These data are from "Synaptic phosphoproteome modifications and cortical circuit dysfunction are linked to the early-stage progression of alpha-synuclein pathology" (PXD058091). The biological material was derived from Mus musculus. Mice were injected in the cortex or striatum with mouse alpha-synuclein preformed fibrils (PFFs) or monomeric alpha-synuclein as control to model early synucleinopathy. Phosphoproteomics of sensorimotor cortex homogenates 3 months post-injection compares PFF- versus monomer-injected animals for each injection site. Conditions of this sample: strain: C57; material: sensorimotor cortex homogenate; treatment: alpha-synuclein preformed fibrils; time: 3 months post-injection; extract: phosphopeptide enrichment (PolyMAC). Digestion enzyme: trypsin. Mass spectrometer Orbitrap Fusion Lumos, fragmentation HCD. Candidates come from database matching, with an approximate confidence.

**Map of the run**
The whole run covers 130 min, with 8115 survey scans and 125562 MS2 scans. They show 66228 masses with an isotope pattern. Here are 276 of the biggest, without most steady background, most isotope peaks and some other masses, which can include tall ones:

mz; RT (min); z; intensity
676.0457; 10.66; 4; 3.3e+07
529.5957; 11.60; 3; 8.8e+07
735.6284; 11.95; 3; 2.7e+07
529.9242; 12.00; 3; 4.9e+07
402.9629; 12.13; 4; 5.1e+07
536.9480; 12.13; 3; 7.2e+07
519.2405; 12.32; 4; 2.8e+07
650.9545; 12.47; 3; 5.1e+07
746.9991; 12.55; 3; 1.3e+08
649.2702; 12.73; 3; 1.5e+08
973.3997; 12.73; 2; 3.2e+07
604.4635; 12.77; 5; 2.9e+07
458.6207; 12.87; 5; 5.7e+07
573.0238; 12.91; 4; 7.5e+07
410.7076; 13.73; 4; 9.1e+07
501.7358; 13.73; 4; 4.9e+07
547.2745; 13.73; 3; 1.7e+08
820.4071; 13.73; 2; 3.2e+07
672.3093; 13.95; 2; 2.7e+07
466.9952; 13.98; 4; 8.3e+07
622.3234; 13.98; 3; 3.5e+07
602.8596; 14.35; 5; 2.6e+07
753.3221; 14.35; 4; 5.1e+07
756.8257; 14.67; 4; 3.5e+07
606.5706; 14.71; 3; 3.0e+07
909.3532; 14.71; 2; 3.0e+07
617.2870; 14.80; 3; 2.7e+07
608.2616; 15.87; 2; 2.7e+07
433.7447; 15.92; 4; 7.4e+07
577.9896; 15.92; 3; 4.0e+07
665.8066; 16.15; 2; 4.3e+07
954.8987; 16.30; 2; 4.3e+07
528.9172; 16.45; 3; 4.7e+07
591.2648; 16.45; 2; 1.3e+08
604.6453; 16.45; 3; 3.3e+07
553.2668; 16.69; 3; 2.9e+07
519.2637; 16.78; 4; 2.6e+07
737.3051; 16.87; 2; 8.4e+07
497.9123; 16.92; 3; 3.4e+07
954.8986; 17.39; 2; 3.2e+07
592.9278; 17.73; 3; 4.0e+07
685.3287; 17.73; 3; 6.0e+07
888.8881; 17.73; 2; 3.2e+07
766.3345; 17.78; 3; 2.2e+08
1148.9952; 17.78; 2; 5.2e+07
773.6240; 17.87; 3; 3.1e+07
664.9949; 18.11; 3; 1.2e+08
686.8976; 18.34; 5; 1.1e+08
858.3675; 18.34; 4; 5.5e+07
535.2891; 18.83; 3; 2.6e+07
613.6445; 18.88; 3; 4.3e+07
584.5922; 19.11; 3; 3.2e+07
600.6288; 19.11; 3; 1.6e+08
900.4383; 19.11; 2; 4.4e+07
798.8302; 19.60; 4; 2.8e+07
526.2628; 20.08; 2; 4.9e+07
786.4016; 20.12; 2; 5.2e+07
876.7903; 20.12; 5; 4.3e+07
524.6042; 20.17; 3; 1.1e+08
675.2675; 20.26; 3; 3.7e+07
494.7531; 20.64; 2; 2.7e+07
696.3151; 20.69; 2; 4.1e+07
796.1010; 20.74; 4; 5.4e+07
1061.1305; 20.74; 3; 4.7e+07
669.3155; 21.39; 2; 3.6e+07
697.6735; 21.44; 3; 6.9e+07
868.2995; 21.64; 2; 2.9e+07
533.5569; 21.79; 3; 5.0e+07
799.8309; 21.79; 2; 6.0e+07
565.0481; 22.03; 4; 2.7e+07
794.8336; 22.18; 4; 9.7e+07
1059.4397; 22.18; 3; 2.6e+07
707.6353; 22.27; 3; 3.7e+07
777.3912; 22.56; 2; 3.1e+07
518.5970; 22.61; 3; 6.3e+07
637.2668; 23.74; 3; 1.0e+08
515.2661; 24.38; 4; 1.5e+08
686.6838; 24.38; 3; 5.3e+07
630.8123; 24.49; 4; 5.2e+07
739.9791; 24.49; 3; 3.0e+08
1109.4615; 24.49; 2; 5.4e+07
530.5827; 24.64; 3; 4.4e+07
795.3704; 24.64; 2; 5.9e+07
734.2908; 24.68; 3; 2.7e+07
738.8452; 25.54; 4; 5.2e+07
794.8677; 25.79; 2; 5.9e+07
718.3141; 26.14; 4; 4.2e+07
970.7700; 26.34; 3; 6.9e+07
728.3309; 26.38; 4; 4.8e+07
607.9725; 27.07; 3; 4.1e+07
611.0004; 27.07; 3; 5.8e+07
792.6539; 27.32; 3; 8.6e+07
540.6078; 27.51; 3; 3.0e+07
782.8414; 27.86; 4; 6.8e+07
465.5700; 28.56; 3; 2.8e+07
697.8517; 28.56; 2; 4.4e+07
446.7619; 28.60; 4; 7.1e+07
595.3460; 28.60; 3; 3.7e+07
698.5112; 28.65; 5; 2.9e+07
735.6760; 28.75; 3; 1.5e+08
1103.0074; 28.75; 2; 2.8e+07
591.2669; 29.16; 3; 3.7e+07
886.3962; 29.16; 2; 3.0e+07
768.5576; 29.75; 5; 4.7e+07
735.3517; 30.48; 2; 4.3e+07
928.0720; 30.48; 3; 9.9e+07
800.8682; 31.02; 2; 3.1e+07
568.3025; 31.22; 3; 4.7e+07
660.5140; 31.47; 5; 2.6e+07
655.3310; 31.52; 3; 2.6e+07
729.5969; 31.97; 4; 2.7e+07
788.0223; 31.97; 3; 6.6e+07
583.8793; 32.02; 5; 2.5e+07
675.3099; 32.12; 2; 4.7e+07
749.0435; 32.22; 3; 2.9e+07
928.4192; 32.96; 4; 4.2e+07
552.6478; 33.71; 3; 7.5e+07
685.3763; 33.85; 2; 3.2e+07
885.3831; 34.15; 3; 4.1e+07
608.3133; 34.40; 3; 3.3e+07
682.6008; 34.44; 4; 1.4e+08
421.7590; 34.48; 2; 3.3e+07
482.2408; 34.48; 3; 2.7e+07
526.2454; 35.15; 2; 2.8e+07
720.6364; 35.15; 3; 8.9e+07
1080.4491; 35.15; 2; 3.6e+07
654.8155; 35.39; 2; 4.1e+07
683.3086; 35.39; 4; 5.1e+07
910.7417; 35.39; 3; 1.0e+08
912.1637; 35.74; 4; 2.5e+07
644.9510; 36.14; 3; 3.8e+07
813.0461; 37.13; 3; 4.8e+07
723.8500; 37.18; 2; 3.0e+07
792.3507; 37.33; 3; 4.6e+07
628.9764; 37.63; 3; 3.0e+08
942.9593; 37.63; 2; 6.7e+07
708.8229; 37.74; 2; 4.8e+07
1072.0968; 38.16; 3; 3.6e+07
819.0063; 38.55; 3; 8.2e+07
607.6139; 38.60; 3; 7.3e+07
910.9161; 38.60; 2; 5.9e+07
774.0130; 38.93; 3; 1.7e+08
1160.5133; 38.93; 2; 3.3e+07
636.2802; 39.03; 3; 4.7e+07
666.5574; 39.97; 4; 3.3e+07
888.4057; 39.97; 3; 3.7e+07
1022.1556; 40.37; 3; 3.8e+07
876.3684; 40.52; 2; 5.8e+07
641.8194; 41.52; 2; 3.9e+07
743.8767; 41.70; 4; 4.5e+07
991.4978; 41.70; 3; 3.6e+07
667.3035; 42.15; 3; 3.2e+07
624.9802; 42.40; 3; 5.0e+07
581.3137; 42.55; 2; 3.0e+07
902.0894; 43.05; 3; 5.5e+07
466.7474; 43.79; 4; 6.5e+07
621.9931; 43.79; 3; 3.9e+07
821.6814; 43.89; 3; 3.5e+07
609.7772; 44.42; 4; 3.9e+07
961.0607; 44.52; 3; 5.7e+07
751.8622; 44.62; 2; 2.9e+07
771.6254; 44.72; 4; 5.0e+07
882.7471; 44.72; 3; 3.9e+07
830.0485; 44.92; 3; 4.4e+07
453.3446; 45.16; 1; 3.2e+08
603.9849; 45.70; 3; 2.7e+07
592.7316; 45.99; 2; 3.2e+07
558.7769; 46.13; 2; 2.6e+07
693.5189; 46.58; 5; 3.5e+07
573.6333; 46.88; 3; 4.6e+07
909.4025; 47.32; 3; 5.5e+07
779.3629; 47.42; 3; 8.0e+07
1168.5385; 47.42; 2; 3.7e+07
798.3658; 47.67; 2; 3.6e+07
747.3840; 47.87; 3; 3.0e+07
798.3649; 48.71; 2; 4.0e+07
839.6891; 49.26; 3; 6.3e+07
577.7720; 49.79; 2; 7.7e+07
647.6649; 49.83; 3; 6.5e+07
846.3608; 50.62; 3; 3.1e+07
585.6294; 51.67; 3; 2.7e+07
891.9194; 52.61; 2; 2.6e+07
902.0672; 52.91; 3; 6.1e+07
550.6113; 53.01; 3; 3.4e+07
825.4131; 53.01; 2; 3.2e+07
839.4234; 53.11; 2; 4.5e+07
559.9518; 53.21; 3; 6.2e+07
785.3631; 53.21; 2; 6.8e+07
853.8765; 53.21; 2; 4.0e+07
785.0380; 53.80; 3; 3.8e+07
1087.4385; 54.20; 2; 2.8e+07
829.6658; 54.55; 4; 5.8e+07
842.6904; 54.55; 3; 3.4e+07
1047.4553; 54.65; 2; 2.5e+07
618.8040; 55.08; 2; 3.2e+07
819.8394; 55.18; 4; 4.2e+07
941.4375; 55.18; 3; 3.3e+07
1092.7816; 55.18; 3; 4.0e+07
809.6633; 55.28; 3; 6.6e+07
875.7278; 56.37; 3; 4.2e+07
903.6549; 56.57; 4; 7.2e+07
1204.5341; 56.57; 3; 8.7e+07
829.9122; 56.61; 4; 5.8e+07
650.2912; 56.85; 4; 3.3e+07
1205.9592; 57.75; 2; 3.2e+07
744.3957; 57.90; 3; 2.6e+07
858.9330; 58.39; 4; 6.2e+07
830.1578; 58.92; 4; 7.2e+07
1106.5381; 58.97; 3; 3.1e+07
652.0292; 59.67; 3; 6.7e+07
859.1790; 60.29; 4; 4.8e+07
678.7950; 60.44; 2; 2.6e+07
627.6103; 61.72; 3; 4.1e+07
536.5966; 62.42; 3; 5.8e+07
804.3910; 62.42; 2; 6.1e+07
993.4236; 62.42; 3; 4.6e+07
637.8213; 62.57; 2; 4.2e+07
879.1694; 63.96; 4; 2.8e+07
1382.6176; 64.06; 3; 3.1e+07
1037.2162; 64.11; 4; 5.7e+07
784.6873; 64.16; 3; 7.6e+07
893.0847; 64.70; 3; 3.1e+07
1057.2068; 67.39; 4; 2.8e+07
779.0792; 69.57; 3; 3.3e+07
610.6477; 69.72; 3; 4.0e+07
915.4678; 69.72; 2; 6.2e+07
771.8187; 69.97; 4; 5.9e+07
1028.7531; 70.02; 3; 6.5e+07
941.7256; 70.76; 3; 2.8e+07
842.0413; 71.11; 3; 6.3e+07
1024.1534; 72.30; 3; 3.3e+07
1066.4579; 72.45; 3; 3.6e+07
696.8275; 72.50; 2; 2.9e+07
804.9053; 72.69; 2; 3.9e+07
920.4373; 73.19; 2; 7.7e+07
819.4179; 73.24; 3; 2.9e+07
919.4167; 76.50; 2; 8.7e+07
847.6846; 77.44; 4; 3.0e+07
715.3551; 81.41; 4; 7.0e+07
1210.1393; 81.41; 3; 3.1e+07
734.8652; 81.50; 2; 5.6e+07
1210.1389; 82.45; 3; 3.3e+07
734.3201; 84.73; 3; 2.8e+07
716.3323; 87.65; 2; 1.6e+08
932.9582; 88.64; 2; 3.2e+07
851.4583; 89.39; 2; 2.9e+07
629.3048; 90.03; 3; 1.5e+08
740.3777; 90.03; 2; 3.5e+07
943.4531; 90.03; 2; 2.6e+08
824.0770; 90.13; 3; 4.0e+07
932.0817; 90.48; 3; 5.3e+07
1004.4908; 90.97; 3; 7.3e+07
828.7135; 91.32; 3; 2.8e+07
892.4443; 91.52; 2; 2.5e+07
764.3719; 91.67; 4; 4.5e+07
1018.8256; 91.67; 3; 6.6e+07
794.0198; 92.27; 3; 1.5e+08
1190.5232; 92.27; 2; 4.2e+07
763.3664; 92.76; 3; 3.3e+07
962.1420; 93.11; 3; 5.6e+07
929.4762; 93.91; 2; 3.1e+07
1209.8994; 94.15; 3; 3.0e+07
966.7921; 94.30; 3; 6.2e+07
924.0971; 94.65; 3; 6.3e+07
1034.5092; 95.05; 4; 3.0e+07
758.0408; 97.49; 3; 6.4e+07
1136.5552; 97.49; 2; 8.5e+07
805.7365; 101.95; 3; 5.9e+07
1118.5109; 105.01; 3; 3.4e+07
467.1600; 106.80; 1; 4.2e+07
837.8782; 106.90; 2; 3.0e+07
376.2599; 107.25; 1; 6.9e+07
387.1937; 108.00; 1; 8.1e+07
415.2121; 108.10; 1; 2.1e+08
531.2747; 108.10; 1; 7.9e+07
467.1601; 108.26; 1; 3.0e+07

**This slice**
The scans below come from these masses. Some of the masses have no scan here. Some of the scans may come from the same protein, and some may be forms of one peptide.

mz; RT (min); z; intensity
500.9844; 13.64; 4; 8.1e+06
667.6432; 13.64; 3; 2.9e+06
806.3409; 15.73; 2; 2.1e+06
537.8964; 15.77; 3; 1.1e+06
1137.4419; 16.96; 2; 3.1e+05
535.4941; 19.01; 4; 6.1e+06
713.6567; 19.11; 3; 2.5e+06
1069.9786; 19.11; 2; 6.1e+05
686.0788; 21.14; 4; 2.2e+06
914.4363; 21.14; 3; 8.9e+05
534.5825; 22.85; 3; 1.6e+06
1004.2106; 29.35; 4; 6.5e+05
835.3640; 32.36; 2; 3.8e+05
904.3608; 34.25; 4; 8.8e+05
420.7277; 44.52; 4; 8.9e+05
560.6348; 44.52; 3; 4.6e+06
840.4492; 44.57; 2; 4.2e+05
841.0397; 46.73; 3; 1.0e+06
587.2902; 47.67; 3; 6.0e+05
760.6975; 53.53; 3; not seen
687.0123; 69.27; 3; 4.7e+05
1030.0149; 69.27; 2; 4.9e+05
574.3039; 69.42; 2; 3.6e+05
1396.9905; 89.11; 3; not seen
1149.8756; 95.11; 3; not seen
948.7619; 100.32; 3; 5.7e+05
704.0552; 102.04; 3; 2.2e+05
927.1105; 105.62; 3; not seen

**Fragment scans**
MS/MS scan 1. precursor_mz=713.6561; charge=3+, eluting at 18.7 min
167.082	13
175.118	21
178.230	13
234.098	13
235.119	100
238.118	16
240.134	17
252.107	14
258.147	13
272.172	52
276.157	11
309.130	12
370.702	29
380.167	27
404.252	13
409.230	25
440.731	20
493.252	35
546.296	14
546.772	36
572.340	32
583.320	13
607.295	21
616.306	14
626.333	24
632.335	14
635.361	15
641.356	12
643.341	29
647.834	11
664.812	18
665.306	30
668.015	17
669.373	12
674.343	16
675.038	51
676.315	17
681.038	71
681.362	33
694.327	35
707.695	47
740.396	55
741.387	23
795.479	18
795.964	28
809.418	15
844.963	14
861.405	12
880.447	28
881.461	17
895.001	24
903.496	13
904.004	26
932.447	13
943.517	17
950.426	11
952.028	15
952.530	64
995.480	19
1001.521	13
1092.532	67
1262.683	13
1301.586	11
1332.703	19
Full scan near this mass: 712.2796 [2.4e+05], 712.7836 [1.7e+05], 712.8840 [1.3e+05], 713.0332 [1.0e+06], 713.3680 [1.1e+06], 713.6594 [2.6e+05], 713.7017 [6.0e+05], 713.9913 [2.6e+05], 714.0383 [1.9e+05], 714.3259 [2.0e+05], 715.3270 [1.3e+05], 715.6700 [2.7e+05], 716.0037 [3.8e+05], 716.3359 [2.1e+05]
Rank 1: GGHGAINSPSAPDAS(ph)PPHHPR - near certain
From: non-specific serine/threonine protein kinase (Lmtk3, A0A3B2WCD2)
Peak assignments:
175.118 y1
272.172 y2
409.230 y3
643.341 y5
740.396 y6
370.702 y6^2
252.107 b3
309.130 b4
380.167 b5
493.252 b6
607.295 b7
694.327 b8
809.418 y7-H3PO4
880.447 y8-H3PO4
440.731 y8-H3PO4^2
995.480 y9-H3PO4
1092.532 y10-H3PO4
546.772 y10-H3PO4^2
234.098 b3-H2O
676.315 b8-H2O
1301.586 b15-H3PO4

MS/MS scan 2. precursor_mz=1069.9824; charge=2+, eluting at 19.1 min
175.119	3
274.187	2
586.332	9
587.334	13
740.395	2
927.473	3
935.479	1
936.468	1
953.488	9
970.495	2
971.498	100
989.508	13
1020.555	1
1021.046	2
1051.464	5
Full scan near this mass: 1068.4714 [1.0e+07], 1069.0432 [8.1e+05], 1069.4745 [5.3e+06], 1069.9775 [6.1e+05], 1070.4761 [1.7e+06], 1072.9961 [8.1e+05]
Rank 1: GGHGAINSPSAPDAS(ph)PPHHPR - long shot or GGHGAINS(ph)PSAPDASPPHHPR - long shot or GGHGAINSPS(ph)APDASPPHHPR - long shot
These differ only in where the modification sits.
From: non-specific serine/threonine protein kinase (Lmtk3, A0A3B2WCD2), if the peptide is right
Peak assignments, assuming the first:
175.119 y1
740.395 y6

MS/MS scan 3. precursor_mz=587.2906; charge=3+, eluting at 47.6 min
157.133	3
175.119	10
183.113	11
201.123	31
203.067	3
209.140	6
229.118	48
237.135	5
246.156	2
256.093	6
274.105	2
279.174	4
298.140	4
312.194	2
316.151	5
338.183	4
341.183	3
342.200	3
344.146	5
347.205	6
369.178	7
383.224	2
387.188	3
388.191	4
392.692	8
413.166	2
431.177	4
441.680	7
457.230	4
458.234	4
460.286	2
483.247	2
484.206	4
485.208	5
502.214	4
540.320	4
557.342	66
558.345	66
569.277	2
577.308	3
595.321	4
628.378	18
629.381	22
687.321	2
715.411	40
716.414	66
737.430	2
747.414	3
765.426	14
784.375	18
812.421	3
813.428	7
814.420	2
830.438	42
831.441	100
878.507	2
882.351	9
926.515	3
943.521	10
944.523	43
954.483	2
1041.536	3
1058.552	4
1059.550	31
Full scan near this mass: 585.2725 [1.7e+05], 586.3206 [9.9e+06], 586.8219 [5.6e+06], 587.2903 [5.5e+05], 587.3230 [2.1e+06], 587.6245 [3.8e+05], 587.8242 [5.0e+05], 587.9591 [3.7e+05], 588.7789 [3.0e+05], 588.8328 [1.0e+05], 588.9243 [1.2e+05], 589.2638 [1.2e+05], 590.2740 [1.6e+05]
Rank 1: HVLSGTLGIPEHT(ph)YR - very likely
From: Thy-1 membrane glycoprotein (Thy1, P01831)
Peak assignments:
175.119 y1
338.183 y2
882.351 y6
441.680 y6^2
237.135 b2
595.321 b6
765.426 b8
878.507 b9
687.321 y5-H3PO4
784.375 y6-H3PO4
392.692 y6-H3PO4^2
954.483 y8-H3PO4
577.308 b6-H2O
747.414 b8-H2O
209.140 a2
737.430 a8
Probably mixed in: LDIDSAPITAR [z=2] - b2 229.118, y2 246.156, b3 342.200, y3 347.205, b4 457.230, y4 460.286, y5 557.342, y6 628.378, y7 715.411, y8 830.438, y9 943.521, y10 1058.552

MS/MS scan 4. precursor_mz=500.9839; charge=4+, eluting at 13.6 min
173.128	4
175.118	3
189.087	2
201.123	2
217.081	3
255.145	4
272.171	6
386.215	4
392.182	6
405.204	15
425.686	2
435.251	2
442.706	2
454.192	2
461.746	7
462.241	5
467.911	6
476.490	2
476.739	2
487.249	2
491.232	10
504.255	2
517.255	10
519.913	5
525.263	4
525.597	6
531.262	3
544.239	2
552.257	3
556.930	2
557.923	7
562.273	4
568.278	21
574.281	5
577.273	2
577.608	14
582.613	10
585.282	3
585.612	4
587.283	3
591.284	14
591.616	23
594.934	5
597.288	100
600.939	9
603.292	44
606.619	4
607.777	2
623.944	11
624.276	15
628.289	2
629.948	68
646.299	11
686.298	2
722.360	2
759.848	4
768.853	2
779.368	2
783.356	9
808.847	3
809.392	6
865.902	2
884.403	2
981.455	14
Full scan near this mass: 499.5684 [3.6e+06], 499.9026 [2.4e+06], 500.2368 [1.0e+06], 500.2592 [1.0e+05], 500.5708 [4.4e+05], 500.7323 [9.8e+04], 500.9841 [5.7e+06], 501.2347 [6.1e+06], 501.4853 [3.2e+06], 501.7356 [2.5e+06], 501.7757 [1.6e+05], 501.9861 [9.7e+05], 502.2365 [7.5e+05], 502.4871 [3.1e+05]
Rank 1: ISENPRRS(ph)PTHEMNPR - very likely
From: Opalin (Opalin, Q7M750)
Peak assignments:
175.118 y1
272.171 y2
386.215 y3
517.255 y4
646.299 y5
783.356 y6
392.182 y6^2
884.403 y7
442.706 y7^2
981.455 y8
491.232 y8^2
519.913 y12^3
557.923 y13^3
600.939 y14^3
629.948 y15^3
201.123 b2
255.145 y2-NH3
628.289 y5-H2O
461.746 b8-H3PO4^2
173.128 a2
476.490 precursor-H3PO4^4
476.739 precursor-H3PO4^4 M+1

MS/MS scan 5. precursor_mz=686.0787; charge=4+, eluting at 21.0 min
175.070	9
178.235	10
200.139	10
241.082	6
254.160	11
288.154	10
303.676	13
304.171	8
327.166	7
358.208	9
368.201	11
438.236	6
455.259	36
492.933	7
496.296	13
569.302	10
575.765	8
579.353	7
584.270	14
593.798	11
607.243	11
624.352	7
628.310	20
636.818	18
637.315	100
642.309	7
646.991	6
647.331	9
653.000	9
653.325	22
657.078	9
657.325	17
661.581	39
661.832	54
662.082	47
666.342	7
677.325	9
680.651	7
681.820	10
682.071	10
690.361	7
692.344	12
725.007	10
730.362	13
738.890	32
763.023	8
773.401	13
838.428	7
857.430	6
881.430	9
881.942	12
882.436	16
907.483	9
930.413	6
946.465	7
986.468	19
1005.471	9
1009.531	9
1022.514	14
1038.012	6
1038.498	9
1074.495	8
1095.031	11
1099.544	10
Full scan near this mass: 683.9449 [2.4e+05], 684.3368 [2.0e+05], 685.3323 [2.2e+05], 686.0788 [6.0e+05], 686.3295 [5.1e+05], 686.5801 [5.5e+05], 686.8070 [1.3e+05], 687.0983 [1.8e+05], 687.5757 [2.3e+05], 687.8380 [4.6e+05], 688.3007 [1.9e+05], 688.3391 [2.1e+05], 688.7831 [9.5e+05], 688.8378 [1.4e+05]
Rank 1: RPNKQEESES(ph)PVDRPLTENPPNK - near certain
From: SRSF protein kinase 1 (Srpk1, O70551)
Peak assignments:
358.208 y3
455.259 y4
569.302 y5
1009.531 y9
690.361 y12^2
738.890 y13^2
492.933 y13^3
930.413 y16^2
254.160 b2
368.201 b3
496.296 b4
624.352 b5
882.436 b7
725.007 b18^3
763.023 b19^3
438.236 y4-NH3
773.401 y14-H3PO4^2
881.430 y16-H3PO4^2
1074.495 y19-H3PO4^2
303.676 b5-H2O^2
304.171 b5-NH3^2
584.270 b10-H3PO4^2
1038.012 b18-H3PO4^2
1095.031 b19-H3PO4^2
661.581 precursor-H3PO4^4
681.820 precursor-NH3^4
661.832 precursor-H3PO4^4 M+1
662.082 precursor-H3PO4^4 M+2
682.071 precursor-NH3^4 M+1

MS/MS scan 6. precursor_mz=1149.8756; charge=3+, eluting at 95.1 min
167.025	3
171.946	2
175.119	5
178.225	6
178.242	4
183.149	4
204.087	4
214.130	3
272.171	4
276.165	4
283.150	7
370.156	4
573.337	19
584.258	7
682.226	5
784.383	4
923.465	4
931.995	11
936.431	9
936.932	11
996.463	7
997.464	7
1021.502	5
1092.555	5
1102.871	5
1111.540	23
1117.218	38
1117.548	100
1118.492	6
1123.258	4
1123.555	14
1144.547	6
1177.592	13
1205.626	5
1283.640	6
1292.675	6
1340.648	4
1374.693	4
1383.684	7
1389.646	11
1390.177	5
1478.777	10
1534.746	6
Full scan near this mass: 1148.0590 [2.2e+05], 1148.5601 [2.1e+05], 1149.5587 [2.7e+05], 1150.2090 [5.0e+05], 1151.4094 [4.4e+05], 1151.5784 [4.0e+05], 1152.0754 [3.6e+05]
Rank 1: RGS(ph)WDSLPDTSSTDRLDSVSIGSFLDTVTPR - very likely
From: Leucine rich adaptor protein 1 (Lurap1, Q9D6I9)
Peak assignments:
175.119 y1
272.171 y2
573.337 y5
1092.555 y10
1292.675 y12
1478.777 y14
931.995 y17^2
1177.592 y22^2
1283.640 y24^2
1383.684 y26^2
214.130 b2
682.226 b5
1374.693 y26-H2O^2
283.150 b3-H3PO4
584.258 b5-H3PO4
784.383 b7-H3PO4
996.463 b9-H3PO4
936.431 b17-H3PO4^2
1117.218 precursor-H3PO4^3
936.932 b17-H3PO4^2 M+1
997.464 b9-H3PO4 M+1
1117.548 precursor-H3PO4^3 M+1

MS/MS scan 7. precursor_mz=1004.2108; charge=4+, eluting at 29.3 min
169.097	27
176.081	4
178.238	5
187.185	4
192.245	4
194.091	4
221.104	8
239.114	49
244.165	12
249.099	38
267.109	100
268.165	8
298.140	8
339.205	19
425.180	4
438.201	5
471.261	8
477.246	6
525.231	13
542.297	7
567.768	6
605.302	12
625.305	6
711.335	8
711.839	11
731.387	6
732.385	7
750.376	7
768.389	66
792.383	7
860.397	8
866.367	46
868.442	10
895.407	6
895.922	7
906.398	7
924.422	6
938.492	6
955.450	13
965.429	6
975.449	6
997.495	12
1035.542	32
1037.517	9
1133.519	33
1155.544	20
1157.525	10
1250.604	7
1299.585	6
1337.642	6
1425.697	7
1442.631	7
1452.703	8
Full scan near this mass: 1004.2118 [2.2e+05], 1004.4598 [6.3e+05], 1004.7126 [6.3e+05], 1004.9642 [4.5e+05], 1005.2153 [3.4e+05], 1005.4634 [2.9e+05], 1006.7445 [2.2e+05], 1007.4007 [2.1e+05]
Rank 1: HEPLQPSAHHSAEPAEAGKAETSESSGSAPAVPEASAS(ph)PK - likely or HEPLQPSAHHSAEPAEAGKAETSESSGSAPAVPEAS(ph)ASPK - long shot
These differ only in where the modification sits.
From: Methyl-CpG-binding protein 2 (Mecp2, Q9Z2D6)
Peak assignments, assuming the first:
244.165 y2
866.367 y8
965.429 y9
1133.519 y11
267.109 b2
477.246 b4
605.302 b5
997.495 b9
567.768 b10^2
711.335 b13^2
895.407 b17^2
860.397 b25^3
471.261 y5-H3PO4
542.297 y6-H3PO4
768.389 y8-H3PO4
425.180 y8-NH3^2
938.492 y10-H3PO4
1035.542 y11-H3PO4
249.099 b2-H2O
239.114 a2
169.097 internal-PA
268.165 internal-PAV
298.140 internal-AEP
339.205 internal-PLQ
711.839 b13^2 M+1

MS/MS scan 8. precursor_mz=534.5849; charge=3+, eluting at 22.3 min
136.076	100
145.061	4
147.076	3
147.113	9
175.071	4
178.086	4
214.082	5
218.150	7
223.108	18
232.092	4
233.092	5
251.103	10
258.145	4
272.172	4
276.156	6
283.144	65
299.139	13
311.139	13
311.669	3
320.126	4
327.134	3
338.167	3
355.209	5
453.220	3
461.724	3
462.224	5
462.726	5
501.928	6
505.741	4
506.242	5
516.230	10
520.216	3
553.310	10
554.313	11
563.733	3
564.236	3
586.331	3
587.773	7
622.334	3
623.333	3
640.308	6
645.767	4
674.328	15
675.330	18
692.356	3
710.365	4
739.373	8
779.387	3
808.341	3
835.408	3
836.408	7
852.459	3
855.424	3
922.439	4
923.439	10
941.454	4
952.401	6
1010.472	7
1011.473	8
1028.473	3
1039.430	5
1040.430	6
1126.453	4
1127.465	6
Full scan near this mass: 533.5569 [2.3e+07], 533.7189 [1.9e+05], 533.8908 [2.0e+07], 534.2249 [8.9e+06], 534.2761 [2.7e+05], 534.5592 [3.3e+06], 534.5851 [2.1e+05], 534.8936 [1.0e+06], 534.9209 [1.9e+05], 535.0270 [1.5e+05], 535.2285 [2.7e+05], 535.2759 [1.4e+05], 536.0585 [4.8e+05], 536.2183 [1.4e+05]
Rank 1: no confident match

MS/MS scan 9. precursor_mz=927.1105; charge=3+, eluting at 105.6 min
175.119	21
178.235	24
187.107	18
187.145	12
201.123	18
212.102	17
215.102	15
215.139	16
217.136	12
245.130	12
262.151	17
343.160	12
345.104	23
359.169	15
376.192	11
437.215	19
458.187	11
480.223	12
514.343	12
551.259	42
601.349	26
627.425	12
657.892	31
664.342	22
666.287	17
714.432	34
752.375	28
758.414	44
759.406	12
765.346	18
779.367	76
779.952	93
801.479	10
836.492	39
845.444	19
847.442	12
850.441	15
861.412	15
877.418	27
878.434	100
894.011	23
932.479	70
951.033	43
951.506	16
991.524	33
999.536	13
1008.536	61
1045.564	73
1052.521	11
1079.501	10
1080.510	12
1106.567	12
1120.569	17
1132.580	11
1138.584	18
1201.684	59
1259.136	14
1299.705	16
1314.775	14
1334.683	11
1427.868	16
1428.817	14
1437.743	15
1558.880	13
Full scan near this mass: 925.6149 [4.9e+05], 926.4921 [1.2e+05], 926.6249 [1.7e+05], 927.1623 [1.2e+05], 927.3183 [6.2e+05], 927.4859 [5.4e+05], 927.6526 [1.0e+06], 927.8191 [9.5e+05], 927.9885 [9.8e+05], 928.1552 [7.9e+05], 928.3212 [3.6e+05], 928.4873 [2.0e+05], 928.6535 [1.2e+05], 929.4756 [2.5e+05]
Rank 1: GS(ph)FAPGGASRGHVIPRGGMQAGFGGQSR - long shot or TIQQT(ph)LILANVLEAC(cam)EHMTTEQR - long shot
More than one peptide fits the precursor and some of the fragments.
Peak assignments, assuming the first:
175.119 y1
262.151 y2
779.367 y8
1120.569 y23^2

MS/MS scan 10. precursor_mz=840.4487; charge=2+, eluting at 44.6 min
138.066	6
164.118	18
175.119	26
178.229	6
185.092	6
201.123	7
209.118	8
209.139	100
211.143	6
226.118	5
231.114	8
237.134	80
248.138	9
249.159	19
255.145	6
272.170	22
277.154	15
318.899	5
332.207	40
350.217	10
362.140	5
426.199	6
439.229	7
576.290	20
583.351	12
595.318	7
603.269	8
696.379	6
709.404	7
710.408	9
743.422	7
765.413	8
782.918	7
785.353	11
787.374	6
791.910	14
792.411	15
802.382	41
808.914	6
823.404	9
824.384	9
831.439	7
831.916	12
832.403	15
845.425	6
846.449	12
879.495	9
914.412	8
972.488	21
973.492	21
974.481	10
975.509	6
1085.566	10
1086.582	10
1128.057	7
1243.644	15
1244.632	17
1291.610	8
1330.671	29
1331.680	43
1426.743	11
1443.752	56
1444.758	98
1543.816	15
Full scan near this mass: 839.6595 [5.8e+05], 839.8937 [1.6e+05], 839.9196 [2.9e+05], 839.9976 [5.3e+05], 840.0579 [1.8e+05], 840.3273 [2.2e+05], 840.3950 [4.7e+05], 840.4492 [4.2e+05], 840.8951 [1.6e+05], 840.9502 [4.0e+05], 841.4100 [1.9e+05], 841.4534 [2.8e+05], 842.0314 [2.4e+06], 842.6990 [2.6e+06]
Compared with scan 3, this peptide measures about 79.97 Da lighter. Recurring here: scan 3's b2, b6 and y1. Shifted by that mass: that scan's y6 to 802.382.
Rank 1: HVLSGTLGIPEHTYR - near certain
From: Thy-1 membrane glycoprotein (Thy1, P01831)
Peak assignments:
175.119 y1
439.229 y3
576.290 y4
802.382 y6
972.488 y8
1085.566 y9
1243.644 y11
1330.671 y12
1443.752 y13
237.134 b2
350.217 b3
595.318 b6
785.353 y6-NH3
332.207 b3-H2O
1086.582 b11-H2O
209.139 a2
831.439 precursor-H2O^2
201.123 internal-LS
211.143 internal-IP
973.492 y8 M+1
1331.680 y12 M+1
1444.758 y13 M+1

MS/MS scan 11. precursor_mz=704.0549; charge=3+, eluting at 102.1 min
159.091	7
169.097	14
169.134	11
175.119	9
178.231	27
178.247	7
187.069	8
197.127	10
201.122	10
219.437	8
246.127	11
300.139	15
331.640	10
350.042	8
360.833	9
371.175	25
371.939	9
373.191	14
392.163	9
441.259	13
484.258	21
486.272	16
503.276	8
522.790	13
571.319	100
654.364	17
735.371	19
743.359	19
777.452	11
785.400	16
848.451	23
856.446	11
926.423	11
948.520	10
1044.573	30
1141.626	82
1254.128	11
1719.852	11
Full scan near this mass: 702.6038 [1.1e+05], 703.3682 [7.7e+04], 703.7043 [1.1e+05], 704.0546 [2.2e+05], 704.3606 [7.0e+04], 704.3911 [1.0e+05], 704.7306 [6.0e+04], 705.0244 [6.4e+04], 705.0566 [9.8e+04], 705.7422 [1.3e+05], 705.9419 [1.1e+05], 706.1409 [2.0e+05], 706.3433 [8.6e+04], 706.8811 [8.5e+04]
Rank 1: IGMAIPAMAIPPVIMNTLEK - very likely
From: Sideroflexin-3 (Sfxn3, Q91V61)
Peak assignments:
735.371 y6
848.451 y7
1044.573 y9
522.790 y9^2
1141.626 y10
571.319 y10^2
373.191 b4
486.272 b5
654.364 b7
785.400 b8
856.446 b9
169.097 internal-PA
169.134 internal-PV-CO
197.127 internal-PV
300.139 internal-PAM
371.175 internal-PAMA
484.258 internal-PAMAI

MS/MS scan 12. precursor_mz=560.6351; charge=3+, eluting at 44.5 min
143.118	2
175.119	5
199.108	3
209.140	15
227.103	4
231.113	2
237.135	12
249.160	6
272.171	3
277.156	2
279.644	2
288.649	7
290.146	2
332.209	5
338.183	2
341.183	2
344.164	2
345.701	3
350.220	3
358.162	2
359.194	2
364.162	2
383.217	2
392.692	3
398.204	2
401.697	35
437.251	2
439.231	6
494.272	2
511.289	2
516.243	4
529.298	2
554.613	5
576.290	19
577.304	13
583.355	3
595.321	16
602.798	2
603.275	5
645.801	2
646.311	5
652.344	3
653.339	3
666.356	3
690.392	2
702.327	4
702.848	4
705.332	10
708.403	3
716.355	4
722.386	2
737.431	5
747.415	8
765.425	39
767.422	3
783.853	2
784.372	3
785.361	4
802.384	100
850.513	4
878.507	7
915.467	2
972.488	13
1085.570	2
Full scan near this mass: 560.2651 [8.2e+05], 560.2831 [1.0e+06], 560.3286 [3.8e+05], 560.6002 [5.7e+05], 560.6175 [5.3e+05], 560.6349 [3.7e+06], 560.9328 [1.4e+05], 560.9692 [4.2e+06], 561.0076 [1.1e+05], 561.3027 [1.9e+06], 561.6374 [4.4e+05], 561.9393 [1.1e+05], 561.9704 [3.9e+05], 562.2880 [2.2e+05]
Same neutral mass as scan 10, in a different charge state and at about the same time. The peaks in common include scan 10's b3, b6, y1, y3, y4, y6, y8 and y9.
Rank 1: HVLSGTLGIPEHTYR - near certain
From: Thy-1 membrane glycoprotein (Thy1, P01831)
Peak assignments:
175.119 y1
338.183 y2
439.231 y3
576.290 y4
288.649 y4^2
705.332 y5
802.384 y6
401.697 y6^2
915.467 y7
972.488 y8
1085.570 y9
722.386 y13^2
237.135 b2
350.220 b3
437.251 b4
494.272 b5
595.321 b6
708.403 b7
765.425 b8
383.217 b8^2
878.507 b9
279.644 y4-H2O^2
344.164 y5-H2O^2
784.372 y6-H2O
785.361 y6-NH3
392.692 y6-H2O^2
332.209 b3-H2O
577.304 b6-H2O
690.392 b7-H2O
345.701 b7-H2O^2
747.415 b8-H2O
209.140 a2
737.431 a8
850.513 a9
199.108 internal-PE-CO
227.103 internal-PE
359.194 internal-LSGT
364.162 internal-PEH

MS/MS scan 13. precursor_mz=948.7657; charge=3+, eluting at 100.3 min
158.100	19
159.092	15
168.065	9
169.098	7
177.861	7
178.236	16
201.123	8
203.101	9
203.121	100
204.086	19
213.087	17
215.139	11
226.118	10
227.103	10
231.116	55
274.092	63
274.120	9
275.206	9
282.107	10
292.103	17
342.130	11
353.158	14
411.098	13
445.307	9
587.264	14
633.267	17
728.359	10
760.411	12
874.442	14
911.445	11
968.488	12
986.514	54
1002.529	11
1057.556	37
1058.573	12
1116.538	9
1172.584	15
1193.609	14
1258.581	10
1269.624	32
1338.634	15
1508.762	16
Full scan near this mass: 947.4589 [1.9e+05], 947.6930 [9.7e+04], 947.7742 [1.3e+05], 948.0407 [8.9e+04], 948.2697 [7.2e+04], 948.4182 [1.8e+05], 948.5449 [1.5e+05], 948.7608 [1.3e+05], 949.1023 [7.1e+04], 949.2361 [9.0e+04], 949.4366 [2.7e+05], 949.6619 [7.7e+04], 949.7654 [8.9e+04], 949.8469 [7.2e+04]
Rank 1: MVMPSWFDLMGLS(ph)PDAPEDEAGIKK - very likely
From: Acyl-protein thioesterase 2 (Lypla2, Q9WTL7)
Peak assignments:
275.206 y2
445.307 y4
760.411 y7
986.514 y9
1057.556 y10
1172.584 y11
1269.624 y12
231.116 b2
968.488 y9-H2O
1338.634 y13-H3PO4
1508.762 y15-H3PO4
1258.581 y23-H3PO4^2
203.121 a2
169.098 internal-AP
213.087 internal-PD
227.103 internal-PE
274.120 internal-SW
342.130 internal-PED
633.267 internal-PSWFD
159.092 immonium W

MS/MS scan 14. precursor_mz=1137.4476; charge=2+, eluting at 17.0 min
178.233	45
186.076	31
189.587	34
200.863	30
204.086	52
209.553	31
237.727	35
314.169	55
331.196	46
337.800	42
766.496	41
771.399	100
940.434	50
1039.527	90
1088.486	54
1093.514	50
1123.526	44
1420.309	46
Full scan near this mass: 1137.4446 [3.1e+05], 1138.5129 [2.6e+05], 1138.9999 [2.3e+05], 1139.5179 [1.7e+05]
Rank 1: LEAVSHTSDM(ox)HC(cam)GYGDS(ph)PSK - toss-up
From: Adenylyl cyclase-associated protein 1 (Cap1, P40124), if the peptide is right
Peak assignments:
331.196 y3
314.169 b3
940.434 b9

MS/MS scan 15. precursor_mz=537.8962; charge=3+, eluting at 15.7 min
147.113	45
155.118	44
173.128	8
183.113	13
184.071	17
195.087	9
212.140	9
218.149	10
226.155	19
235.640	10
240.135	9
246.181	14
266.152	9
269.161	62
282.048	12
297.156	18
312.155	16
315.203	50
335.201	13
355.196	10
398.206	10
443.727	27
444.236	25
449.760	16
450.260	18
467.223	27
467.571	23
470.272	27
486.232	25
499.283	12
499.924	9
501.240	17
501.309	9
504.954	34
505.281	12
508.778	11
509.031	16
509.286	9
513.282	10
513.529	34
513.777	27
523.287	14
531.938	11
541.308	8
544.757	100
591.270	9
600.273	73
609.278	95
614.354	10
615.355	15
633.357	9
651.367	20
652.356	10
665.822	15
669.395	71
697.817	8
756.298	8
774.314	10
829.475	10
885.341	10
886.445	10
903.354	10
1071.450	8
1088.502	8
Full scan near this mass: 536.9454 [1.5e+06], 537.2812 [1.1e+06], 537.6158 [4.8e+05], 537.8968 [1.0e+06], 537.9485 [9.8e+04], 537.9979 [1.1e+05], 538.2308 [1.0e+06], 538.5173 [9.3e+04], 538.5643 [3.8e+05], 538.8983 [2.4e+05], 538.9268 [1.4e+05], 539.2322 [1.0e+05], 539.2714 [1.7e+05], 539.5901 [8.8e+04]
Rank 1: GGS(ph)LESDGC(cam)PKEPAK - near certain
From: Methyl-CpG-binding protein 2 (Mecp2, Q9Z2D6)
Peak assignments:
147.113 y1
218.149 y2
315.203 y3
669.395 y6
335.201 y6^2
886.445 y8
443.727 y8^2
501.240 y9^2
1088.502 y10
544.757 y10^2
609.278 y11^2
665.822 y12^2
282.048 b3
600.273 y11-H2O^2
184.071 b3-H3PO4
297.156 b4-H3PO4
226.155 internal-PK
355.196 internal-PKE
523.287 internal-PKEPA

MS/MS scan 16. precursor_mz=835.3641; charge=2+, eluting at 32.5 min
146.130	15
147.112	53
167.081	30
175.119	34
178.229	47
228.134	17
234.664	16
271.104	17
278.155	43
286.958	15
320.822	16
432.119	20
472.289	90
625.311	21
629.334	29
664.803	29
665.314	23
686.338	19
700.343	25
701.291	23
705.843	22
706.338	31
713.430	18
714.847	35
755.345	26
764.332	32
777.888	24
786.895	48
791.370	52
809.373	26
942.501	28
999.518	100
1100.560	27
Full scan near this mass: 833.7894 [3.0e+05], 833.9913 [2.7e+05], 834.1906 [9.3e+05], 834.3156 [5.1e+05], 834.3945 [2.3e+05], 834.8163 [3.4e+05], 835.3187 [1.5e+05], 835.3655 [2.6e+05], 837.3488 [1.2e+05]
Rank 1: S(ph)NSSGGTGGGDLQPSLR - long shot or SNS(ph)SGGTGGGDLQPSLR - long shot or SNSS(ph)GGTGGGDLQPSLR - long shot
These differ only in where the modification sits.
From: Ankyrin repeat domain 50 (Ankrd50, F7BE84)
Peak assignments, assuming the first:
175.119 y1
472.289 y4
713.430 y6
942.501 y9
999.518 y10
1100.560 y11
271.104 b3-H3PO4

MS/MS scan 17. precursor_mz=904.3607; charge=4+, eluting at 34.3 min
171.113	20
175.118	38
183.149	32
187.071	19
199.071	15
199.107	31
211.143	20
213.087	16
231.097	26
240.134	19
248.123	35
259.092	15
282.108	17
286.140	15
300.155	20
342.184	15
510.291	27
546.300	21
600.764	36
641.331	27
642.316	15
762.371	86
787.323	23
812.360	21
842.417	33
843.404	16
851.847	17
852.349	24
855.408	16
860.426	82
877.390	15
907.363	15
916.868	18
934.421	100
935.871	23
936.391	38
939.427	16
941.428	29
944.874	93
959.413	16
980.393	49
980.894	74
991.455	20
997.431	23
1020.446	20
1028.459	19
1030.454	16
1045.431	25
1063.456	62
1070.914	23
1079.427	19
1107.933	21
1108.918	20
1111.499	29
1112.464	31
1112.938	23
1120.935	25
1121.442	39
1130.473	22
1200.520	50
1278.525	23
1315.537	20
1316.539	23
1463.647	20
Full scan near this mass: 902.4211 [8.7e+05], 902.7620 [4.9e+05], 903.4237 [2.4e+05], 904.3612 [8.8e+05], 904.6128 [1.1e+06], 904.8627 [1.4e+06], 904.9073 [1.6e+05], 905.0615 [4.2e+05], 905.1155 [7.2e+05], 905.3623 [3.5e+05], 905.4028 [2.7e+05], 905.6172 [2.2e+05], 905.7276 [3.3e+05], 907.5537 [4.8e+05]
Rank 1: TPTPLMANDSTETS(ph)EAGEEEEDHEGDSENKER - likely or TPTPLMANDS(ph)TETSEAGEEEEDHEGDSENKER - long shot or TPTPLMANDSTET(ph)SEAGEEEEDHEGDSENKER - long shot or TPTPLMANDST(ph)ETSEAGEEEEDHEGDSENKER - long shot
These differ only in where the modification sits.
From: Synaptic vesicle membrane protein VAT-1 homolog-like (Vat1l, Q80TB8)
Peak assignments, assuming the first:
175.118 y1
546.300 y4
762.371 y6
877.390 y7
934.421 y8
1063.456 y9
1200.520 y10
600.764 y10^2
1315.537 y11
787.323 y13^2
851.847 y14^2
944.874 y16^2
980.393 y17^2
199.107 b2
300.155 b3
510.291 b5
641.331 b6
941.428 b9
1028.459 b10
907.363 y15-H2O^2
935.871 y16-H2O^2
1079.427 y19-H3PO4^2
1111.499 b11-H2O
171.113 a2
183.149 internal-PL-CO
187.071 internal-GE
211.143 internal-PL
213.087 internal-TE-H2O
231.097 internal-TE
259.092 internal-EE
342.184 internal-PLM
852.349 y14^2 M+1
980.894 y17^2 M+1
1316.539 y11 M+1

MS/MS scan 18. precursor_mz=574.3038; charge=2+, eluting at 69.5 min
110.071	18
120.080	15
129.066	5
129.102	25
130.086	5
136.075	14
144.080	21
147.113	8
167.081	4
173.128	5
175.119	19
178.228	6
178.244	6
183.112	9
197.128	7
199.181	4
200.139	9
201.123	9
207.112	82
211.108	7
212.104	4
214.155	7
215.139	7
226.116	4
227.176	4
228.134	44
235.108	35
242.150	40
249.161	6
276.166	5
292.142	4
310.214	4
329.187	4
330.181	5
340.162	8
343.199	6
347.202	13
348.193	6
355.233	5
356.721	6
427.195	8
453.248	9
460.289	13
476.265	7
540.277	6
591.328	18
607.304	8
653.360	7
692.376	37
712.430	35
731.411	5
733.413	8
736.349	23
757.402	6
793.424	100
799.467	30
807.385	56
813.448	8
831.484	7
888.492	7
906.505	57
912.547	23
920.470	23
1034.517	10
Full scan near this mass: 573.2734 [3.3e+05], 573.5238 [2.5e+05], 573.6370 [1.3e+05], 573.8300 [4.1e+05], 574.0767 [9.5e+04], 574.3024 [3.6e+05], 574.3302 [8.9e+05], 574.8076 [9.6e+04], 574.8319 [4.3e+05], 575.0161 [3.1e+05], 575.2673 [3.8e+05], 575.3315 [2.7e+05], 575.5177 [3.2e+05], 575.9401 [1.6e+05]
Rank 1: INIAEMAVMR - near certain
From: Contactin-associated protein 1 (Cntnap1, O54991)
Peak assignments:
175.119 y1
476.265 y4
607.304 y5
736.349 y6
807.385 y7
920.470 y8
1034.517 y9
228.134 b2
211.108 b2-NH3
200.139 a2
Probably mixed in: SFLSPNQILK [z=2] - y1 147.113, b2 235.108, b3 348.193, y6 712.430, y7 799.467, y8 912.547

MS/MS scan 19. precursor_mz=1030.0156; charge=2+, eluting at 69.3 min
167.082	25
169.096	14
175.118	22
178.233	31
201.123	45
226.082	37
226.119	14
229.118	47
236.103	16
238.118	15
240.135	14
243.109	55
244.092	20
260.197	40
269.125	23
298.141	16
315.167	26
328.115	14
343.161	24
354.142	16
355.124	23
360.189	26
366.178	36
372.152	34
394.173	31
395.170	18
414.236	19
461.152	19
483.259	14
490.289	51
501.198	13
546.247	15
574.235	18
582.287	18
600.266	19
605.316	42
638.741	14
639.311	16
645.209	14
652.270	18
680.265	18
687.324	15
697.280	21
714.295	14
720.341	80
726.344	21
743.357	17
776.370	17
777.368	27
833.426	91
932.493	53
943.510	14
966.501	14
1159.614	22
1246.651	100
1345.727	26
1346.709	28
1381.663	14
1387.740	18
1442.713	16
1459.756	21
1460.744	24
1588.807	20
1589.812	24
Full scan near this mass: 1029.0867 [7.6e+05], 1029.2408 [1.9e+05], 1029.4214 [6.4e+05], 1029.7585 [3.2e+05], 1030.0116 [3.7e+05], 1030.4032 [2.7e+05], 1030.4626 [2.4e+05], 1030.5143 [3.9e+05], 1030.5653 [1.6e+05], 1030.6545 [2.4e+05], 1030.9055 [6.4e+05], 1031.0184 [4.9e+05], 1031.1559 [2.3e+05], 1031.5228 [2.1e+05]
Rank 1: VENQENVSNLVIDDTELK - near certain
From: Adenylyl cyclase-associated protein 1 (Cap1, P40124)
Peak assignments:
260.197 y2
490.289 y4
605.316 y5
720.341 y6
833.426 y7
932.493 y8
1159.614 y10
1246.651 y11
1345.727 y12
1459.756 y13
1588.807 y14
229.118 b2
343.161 b3
600.266 b5
697.280 b6-NH3
201.123 a2
315.167 a3
226.082 internal-EN-H2O
243.109 internal-NQ
244.092 internal-EN
354.142 internal-ENQ-H2O
372.152 internal-ENQ
414.236 internal-VSNL
461.152 internal-DDTE
1589.812 y14 M+1

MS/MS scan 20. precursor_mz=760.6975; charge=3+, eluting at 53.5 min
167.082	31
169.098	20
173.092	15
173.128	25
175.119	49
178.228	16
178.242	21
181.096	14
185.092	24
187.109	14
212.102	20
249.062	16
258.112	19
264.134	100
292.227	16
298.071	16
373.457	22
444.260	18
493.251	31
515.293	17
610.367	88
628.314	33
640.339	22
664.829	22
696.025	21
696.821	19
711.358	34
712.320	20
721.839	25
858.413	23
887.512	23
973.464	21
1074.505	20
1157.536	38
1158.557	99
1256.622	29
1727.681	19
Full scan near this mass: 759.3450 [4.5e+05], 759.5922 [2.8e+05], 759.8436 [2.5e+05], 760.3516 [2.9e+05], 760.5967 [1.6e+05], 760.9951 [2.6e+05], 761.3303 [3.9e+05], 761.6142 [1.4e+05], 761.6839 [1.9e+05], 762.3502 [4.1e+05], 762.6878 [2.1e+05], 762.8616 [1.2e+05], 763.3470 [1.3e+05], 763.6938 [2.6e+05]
Rank 1: no peptide assigned

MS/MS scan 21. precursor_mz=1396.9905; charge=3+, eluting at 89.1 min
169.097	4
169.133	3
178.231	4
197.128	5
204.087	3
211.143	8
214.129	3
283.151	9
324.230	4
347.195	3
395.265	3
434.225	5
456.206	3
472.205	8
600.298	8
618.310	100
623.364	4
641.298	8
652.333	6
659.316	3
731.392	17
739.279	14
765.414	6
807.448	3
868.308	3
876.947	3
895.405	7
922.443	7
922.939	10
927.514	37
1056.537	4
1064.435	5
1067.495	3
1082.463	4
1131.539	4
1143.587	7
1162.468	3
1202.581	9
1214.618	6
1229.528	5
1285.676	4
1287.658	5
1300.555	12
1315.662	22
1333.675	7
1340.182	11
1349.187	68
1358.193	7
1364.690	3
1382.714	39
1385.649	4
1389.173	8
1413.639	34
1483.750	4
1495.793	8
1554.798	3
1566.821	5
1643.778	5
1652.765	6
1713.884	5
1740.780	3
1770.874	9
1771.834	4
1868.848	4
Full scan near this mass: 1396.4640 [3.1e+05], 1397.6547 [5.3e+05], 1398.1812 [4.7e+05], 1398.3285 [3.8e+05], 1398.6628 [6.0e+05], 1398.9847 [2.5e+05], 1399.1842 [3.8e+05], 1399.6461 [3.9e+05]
Rank 1: APMPLLPSPPPPEPESSEDPIS(ph)PPEPQDLSSSIC(cam)KEEK - toss-up
From: Methyl-CpG-binding protein 2 (Mecp2, Q9Z2D6), if the peptide is right
Peak assignments:
1067.495 y9
922.443 y16^2
169.097 b2
623.364 b6
807.448 b8
922.939 y16^2 M+1

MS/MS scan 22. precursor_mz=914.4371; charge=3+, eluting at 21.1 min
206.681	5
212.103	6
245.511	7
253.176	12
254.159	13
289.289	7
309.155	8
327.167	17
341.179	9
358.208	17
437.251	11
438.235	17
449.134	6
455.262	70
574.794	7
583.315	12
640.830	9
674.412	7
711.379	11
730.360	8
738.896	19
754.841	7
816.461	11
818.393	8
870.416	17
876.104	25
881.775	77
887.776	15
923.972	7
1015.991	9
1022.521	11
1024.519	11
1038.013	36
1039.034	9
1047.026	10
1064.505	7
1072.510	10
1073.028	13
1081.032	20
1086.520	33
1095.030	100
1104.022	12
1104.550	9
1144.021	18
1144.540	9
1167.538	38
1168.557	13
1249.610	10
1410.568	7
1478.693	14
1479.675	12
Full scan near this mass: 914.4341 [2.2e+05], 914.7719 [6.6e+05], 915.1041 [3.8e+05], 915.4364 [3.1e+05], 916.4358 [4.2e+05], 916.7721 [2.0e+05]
The same neutral mass as scan 5, in a different charge state and at about the same time. Shared peaks include that scan's b2, y3, y4 and y13^2.
Rank 1: RPNKQEESES(ph)PVDRPLTENPPNK - likely or RPNKQEES(ph)ESPVDRPLTENPPNK - long shot
These differ only in where the modification sits.
From: SRSF protein kinase 1 (Srpk1, O70551)
Peak assignments, assuming the first:
358.208 y3
455.262 y4
583.315 y10^2
640.830 y11^2
738.896 y13^2
254.159 b2
1144.021 b19^2
341.179 y3-NH3
437.251 y4-H2O
438.235 y4-NH3
1167.538 b10-H3PO4
1478.693 b13-H3PO4
1038.013 b18-H3PO4^2
1095.030 b19-H3PO4^2
881.775 precursor-H3PO4^3
212.103 internal-PN
309.155 internal-NPP

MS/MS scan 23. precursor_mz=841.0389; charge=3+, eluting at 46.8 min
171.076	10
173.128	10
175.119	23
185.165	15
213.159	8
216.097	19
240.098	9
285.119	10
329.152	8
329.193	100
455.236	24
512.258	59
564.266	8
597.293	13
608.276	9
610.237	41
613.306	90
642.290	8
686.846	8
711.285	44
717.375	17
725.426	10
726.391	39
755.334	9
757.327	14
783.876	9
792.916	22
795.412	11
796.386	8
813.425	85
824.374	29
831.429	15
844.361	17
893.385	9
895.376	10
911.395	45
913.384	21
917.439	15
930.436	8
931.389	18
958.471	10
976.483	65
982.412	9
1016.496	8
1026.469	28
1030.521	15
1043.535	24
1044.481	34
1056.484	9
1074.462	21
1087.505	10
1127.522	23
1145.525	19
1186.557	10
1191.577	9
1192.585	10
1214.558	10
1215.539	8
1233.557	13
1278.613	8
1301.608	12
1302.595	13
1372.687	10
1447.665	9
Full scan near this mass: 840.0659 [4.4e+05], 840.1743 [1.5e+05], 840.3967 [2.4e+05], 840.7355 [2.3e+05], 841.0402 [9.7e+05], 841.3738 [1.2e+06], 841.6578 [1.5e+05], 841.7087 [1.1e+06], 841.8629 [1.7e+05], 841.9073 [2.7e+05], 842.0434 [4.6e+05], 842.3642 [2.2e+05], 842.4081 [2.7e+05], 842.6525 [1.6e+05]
Rank 1: GTLTSHC(cam)SSLTSSQYSLTGGS(ph)PGR - near certain
From: Leucine rich adaptor protein 1 (Lurap1, Q9D6I9)
Peak assignments:
175.119 y1
329.193 y3
610.237 y6
711.285 y7
824.374 y8
911.395 y9
1074.462 y10
597.293 b6
757.327 b7
844.361 b8
931.389 b9
1044.481 b10
1145.525 b11
1447.665 b14
455.236 y5-H3PO4
512.258 y6-H3PO4
613.306 y7-H3PO4
726.391 y8-H3PO4
813.425 y9-H3PO4
893.385 y9-H2O
976.483 y10-H3PO4
1191.577 y12-H3PO4
1278.613 y13-H3PO4
913.384 b9-H2O
1026.469 b10-H2O
1127.522 b11-H2O
564.266 b11-H2O^2
1214.558 b12-H2O
216.097 internal-SQ
1192.585 y12-H3PO4 M+1

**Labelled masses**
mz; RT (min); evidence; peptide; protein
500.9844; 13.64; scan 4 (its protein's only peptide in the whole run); ISENPRRS(ph)PTHEMNPR; Opalin (rests on one peptide)
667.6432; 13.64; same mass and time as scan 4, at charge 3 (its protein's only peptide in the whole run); ISENPRRS(ph)PTHEMNPR; Opalin (rests on one peptide)
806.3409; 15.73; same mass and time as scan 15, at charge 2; GGS(ph)LESDGC(cam)PKEPAK; Mecp2
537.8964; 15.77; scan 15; GGS(ph)LESDGC(cam)PKEPAK; Mecp2
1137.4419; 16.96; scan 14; LEAVSHTSDM(ox)HC(cam)GYGDS(ph)PSK (uncertain); Cap1, if the peptide is right
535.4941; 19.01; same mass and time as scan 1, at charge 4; GGHGAINSPSAPDAS(ph)PPHHPR; Lmtk3
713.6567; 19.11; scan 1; GGHGAINSPSAPDAS(ph)PPHHPR; Lmtk3
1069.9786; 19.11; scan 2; GGHGAINSPSAPDAS(ph)PPHHPR (only a guess); Lmtk3, if the peptide is right
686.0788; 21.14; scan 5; RPNKQEESES(ph)PVDRPLTENPPNK; Srpk1
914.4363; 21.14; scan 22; RPNKQEESES(ph)PVDRPLTENPPNK (site uncertain); Srpk1
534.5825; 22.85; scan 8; no label; -
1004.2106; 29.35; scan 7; HEPLQPSAHHSAEPAEAGKAETSESSGSAPAVPEASAS(ph)PK (site uncertain); Mecp2
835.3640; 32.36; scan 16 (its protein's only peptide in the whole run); S(ph)NSSGGTGGGDLQPSLR (site uncertain); Ankrd50 (rests on one peptide)
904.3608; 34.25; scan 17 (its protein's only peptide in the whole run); TPTPLMANDSTETS(ph)EAGEEEEDHEGDSENKER (site uncertain); Vat1l (rests on one peptide)
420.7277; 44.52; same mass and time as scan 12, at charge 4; HVLSGTLGIPEHTYR; Thy1
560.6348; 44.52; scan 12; HVLSGTLGIPEHTYR; Thy1
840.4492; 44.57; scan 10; HVLSGTLGIPEHTYR; Thy1
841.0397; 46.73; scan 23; GTLTSHC(cam)SSLTSSQYSLTGGS(ph)PGR; Lurap1
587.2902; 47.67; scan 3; HVLSGTLGIPEHT(ph)YR; Thy1
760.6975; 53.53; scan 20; no label; -
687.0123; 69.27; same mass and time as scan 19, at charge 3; VENQENVSNLVIDDTELK; Cap1
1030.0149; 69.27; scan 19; VENQENVSNLVIDDTELK; Cap1
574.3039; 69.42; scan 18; INIAEMAVMR; Cntnap1
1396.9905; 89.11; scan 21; APMPLLPSPPPPEPESSEDPIS(ph)PPEPQDLSSSIC(cam)KEEK (only a guess); Mecp2, if the peptide is right
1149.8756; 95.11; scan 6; RGS(ph)WDSLPDTSSTDRLDSVSIGSFLDTVTPR; Lurap1
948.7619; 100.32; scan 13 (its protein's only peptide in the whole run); MVMPSWFDLMGLS(ph)PDAPEDEAGIKK; Lypla2 (rests on one peptide)
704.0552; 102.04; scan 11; IGMAIPAMAIPPVIMNTLEK; Sfxn3
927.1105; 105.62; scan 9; GS(ph)FAPGGASRGHVIPRGGMQAGFGGQSR (only a guess); -

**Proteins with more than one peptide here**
- Scans 6 and 23: 2 peptides of Leucine rich adaptor protein 1 (Lurap1, Q9D6I9). These scans cover residues 98-121 and 124-154 of its 239 residues.
- Scans 7 and 15: 2 peptides of Methyl-CpG-binding protein 2 (Mecp2, Q9Z2D6). These scans cover residues 43-82 and 419-433 of its 484 residues. Scan 21 may belong here too.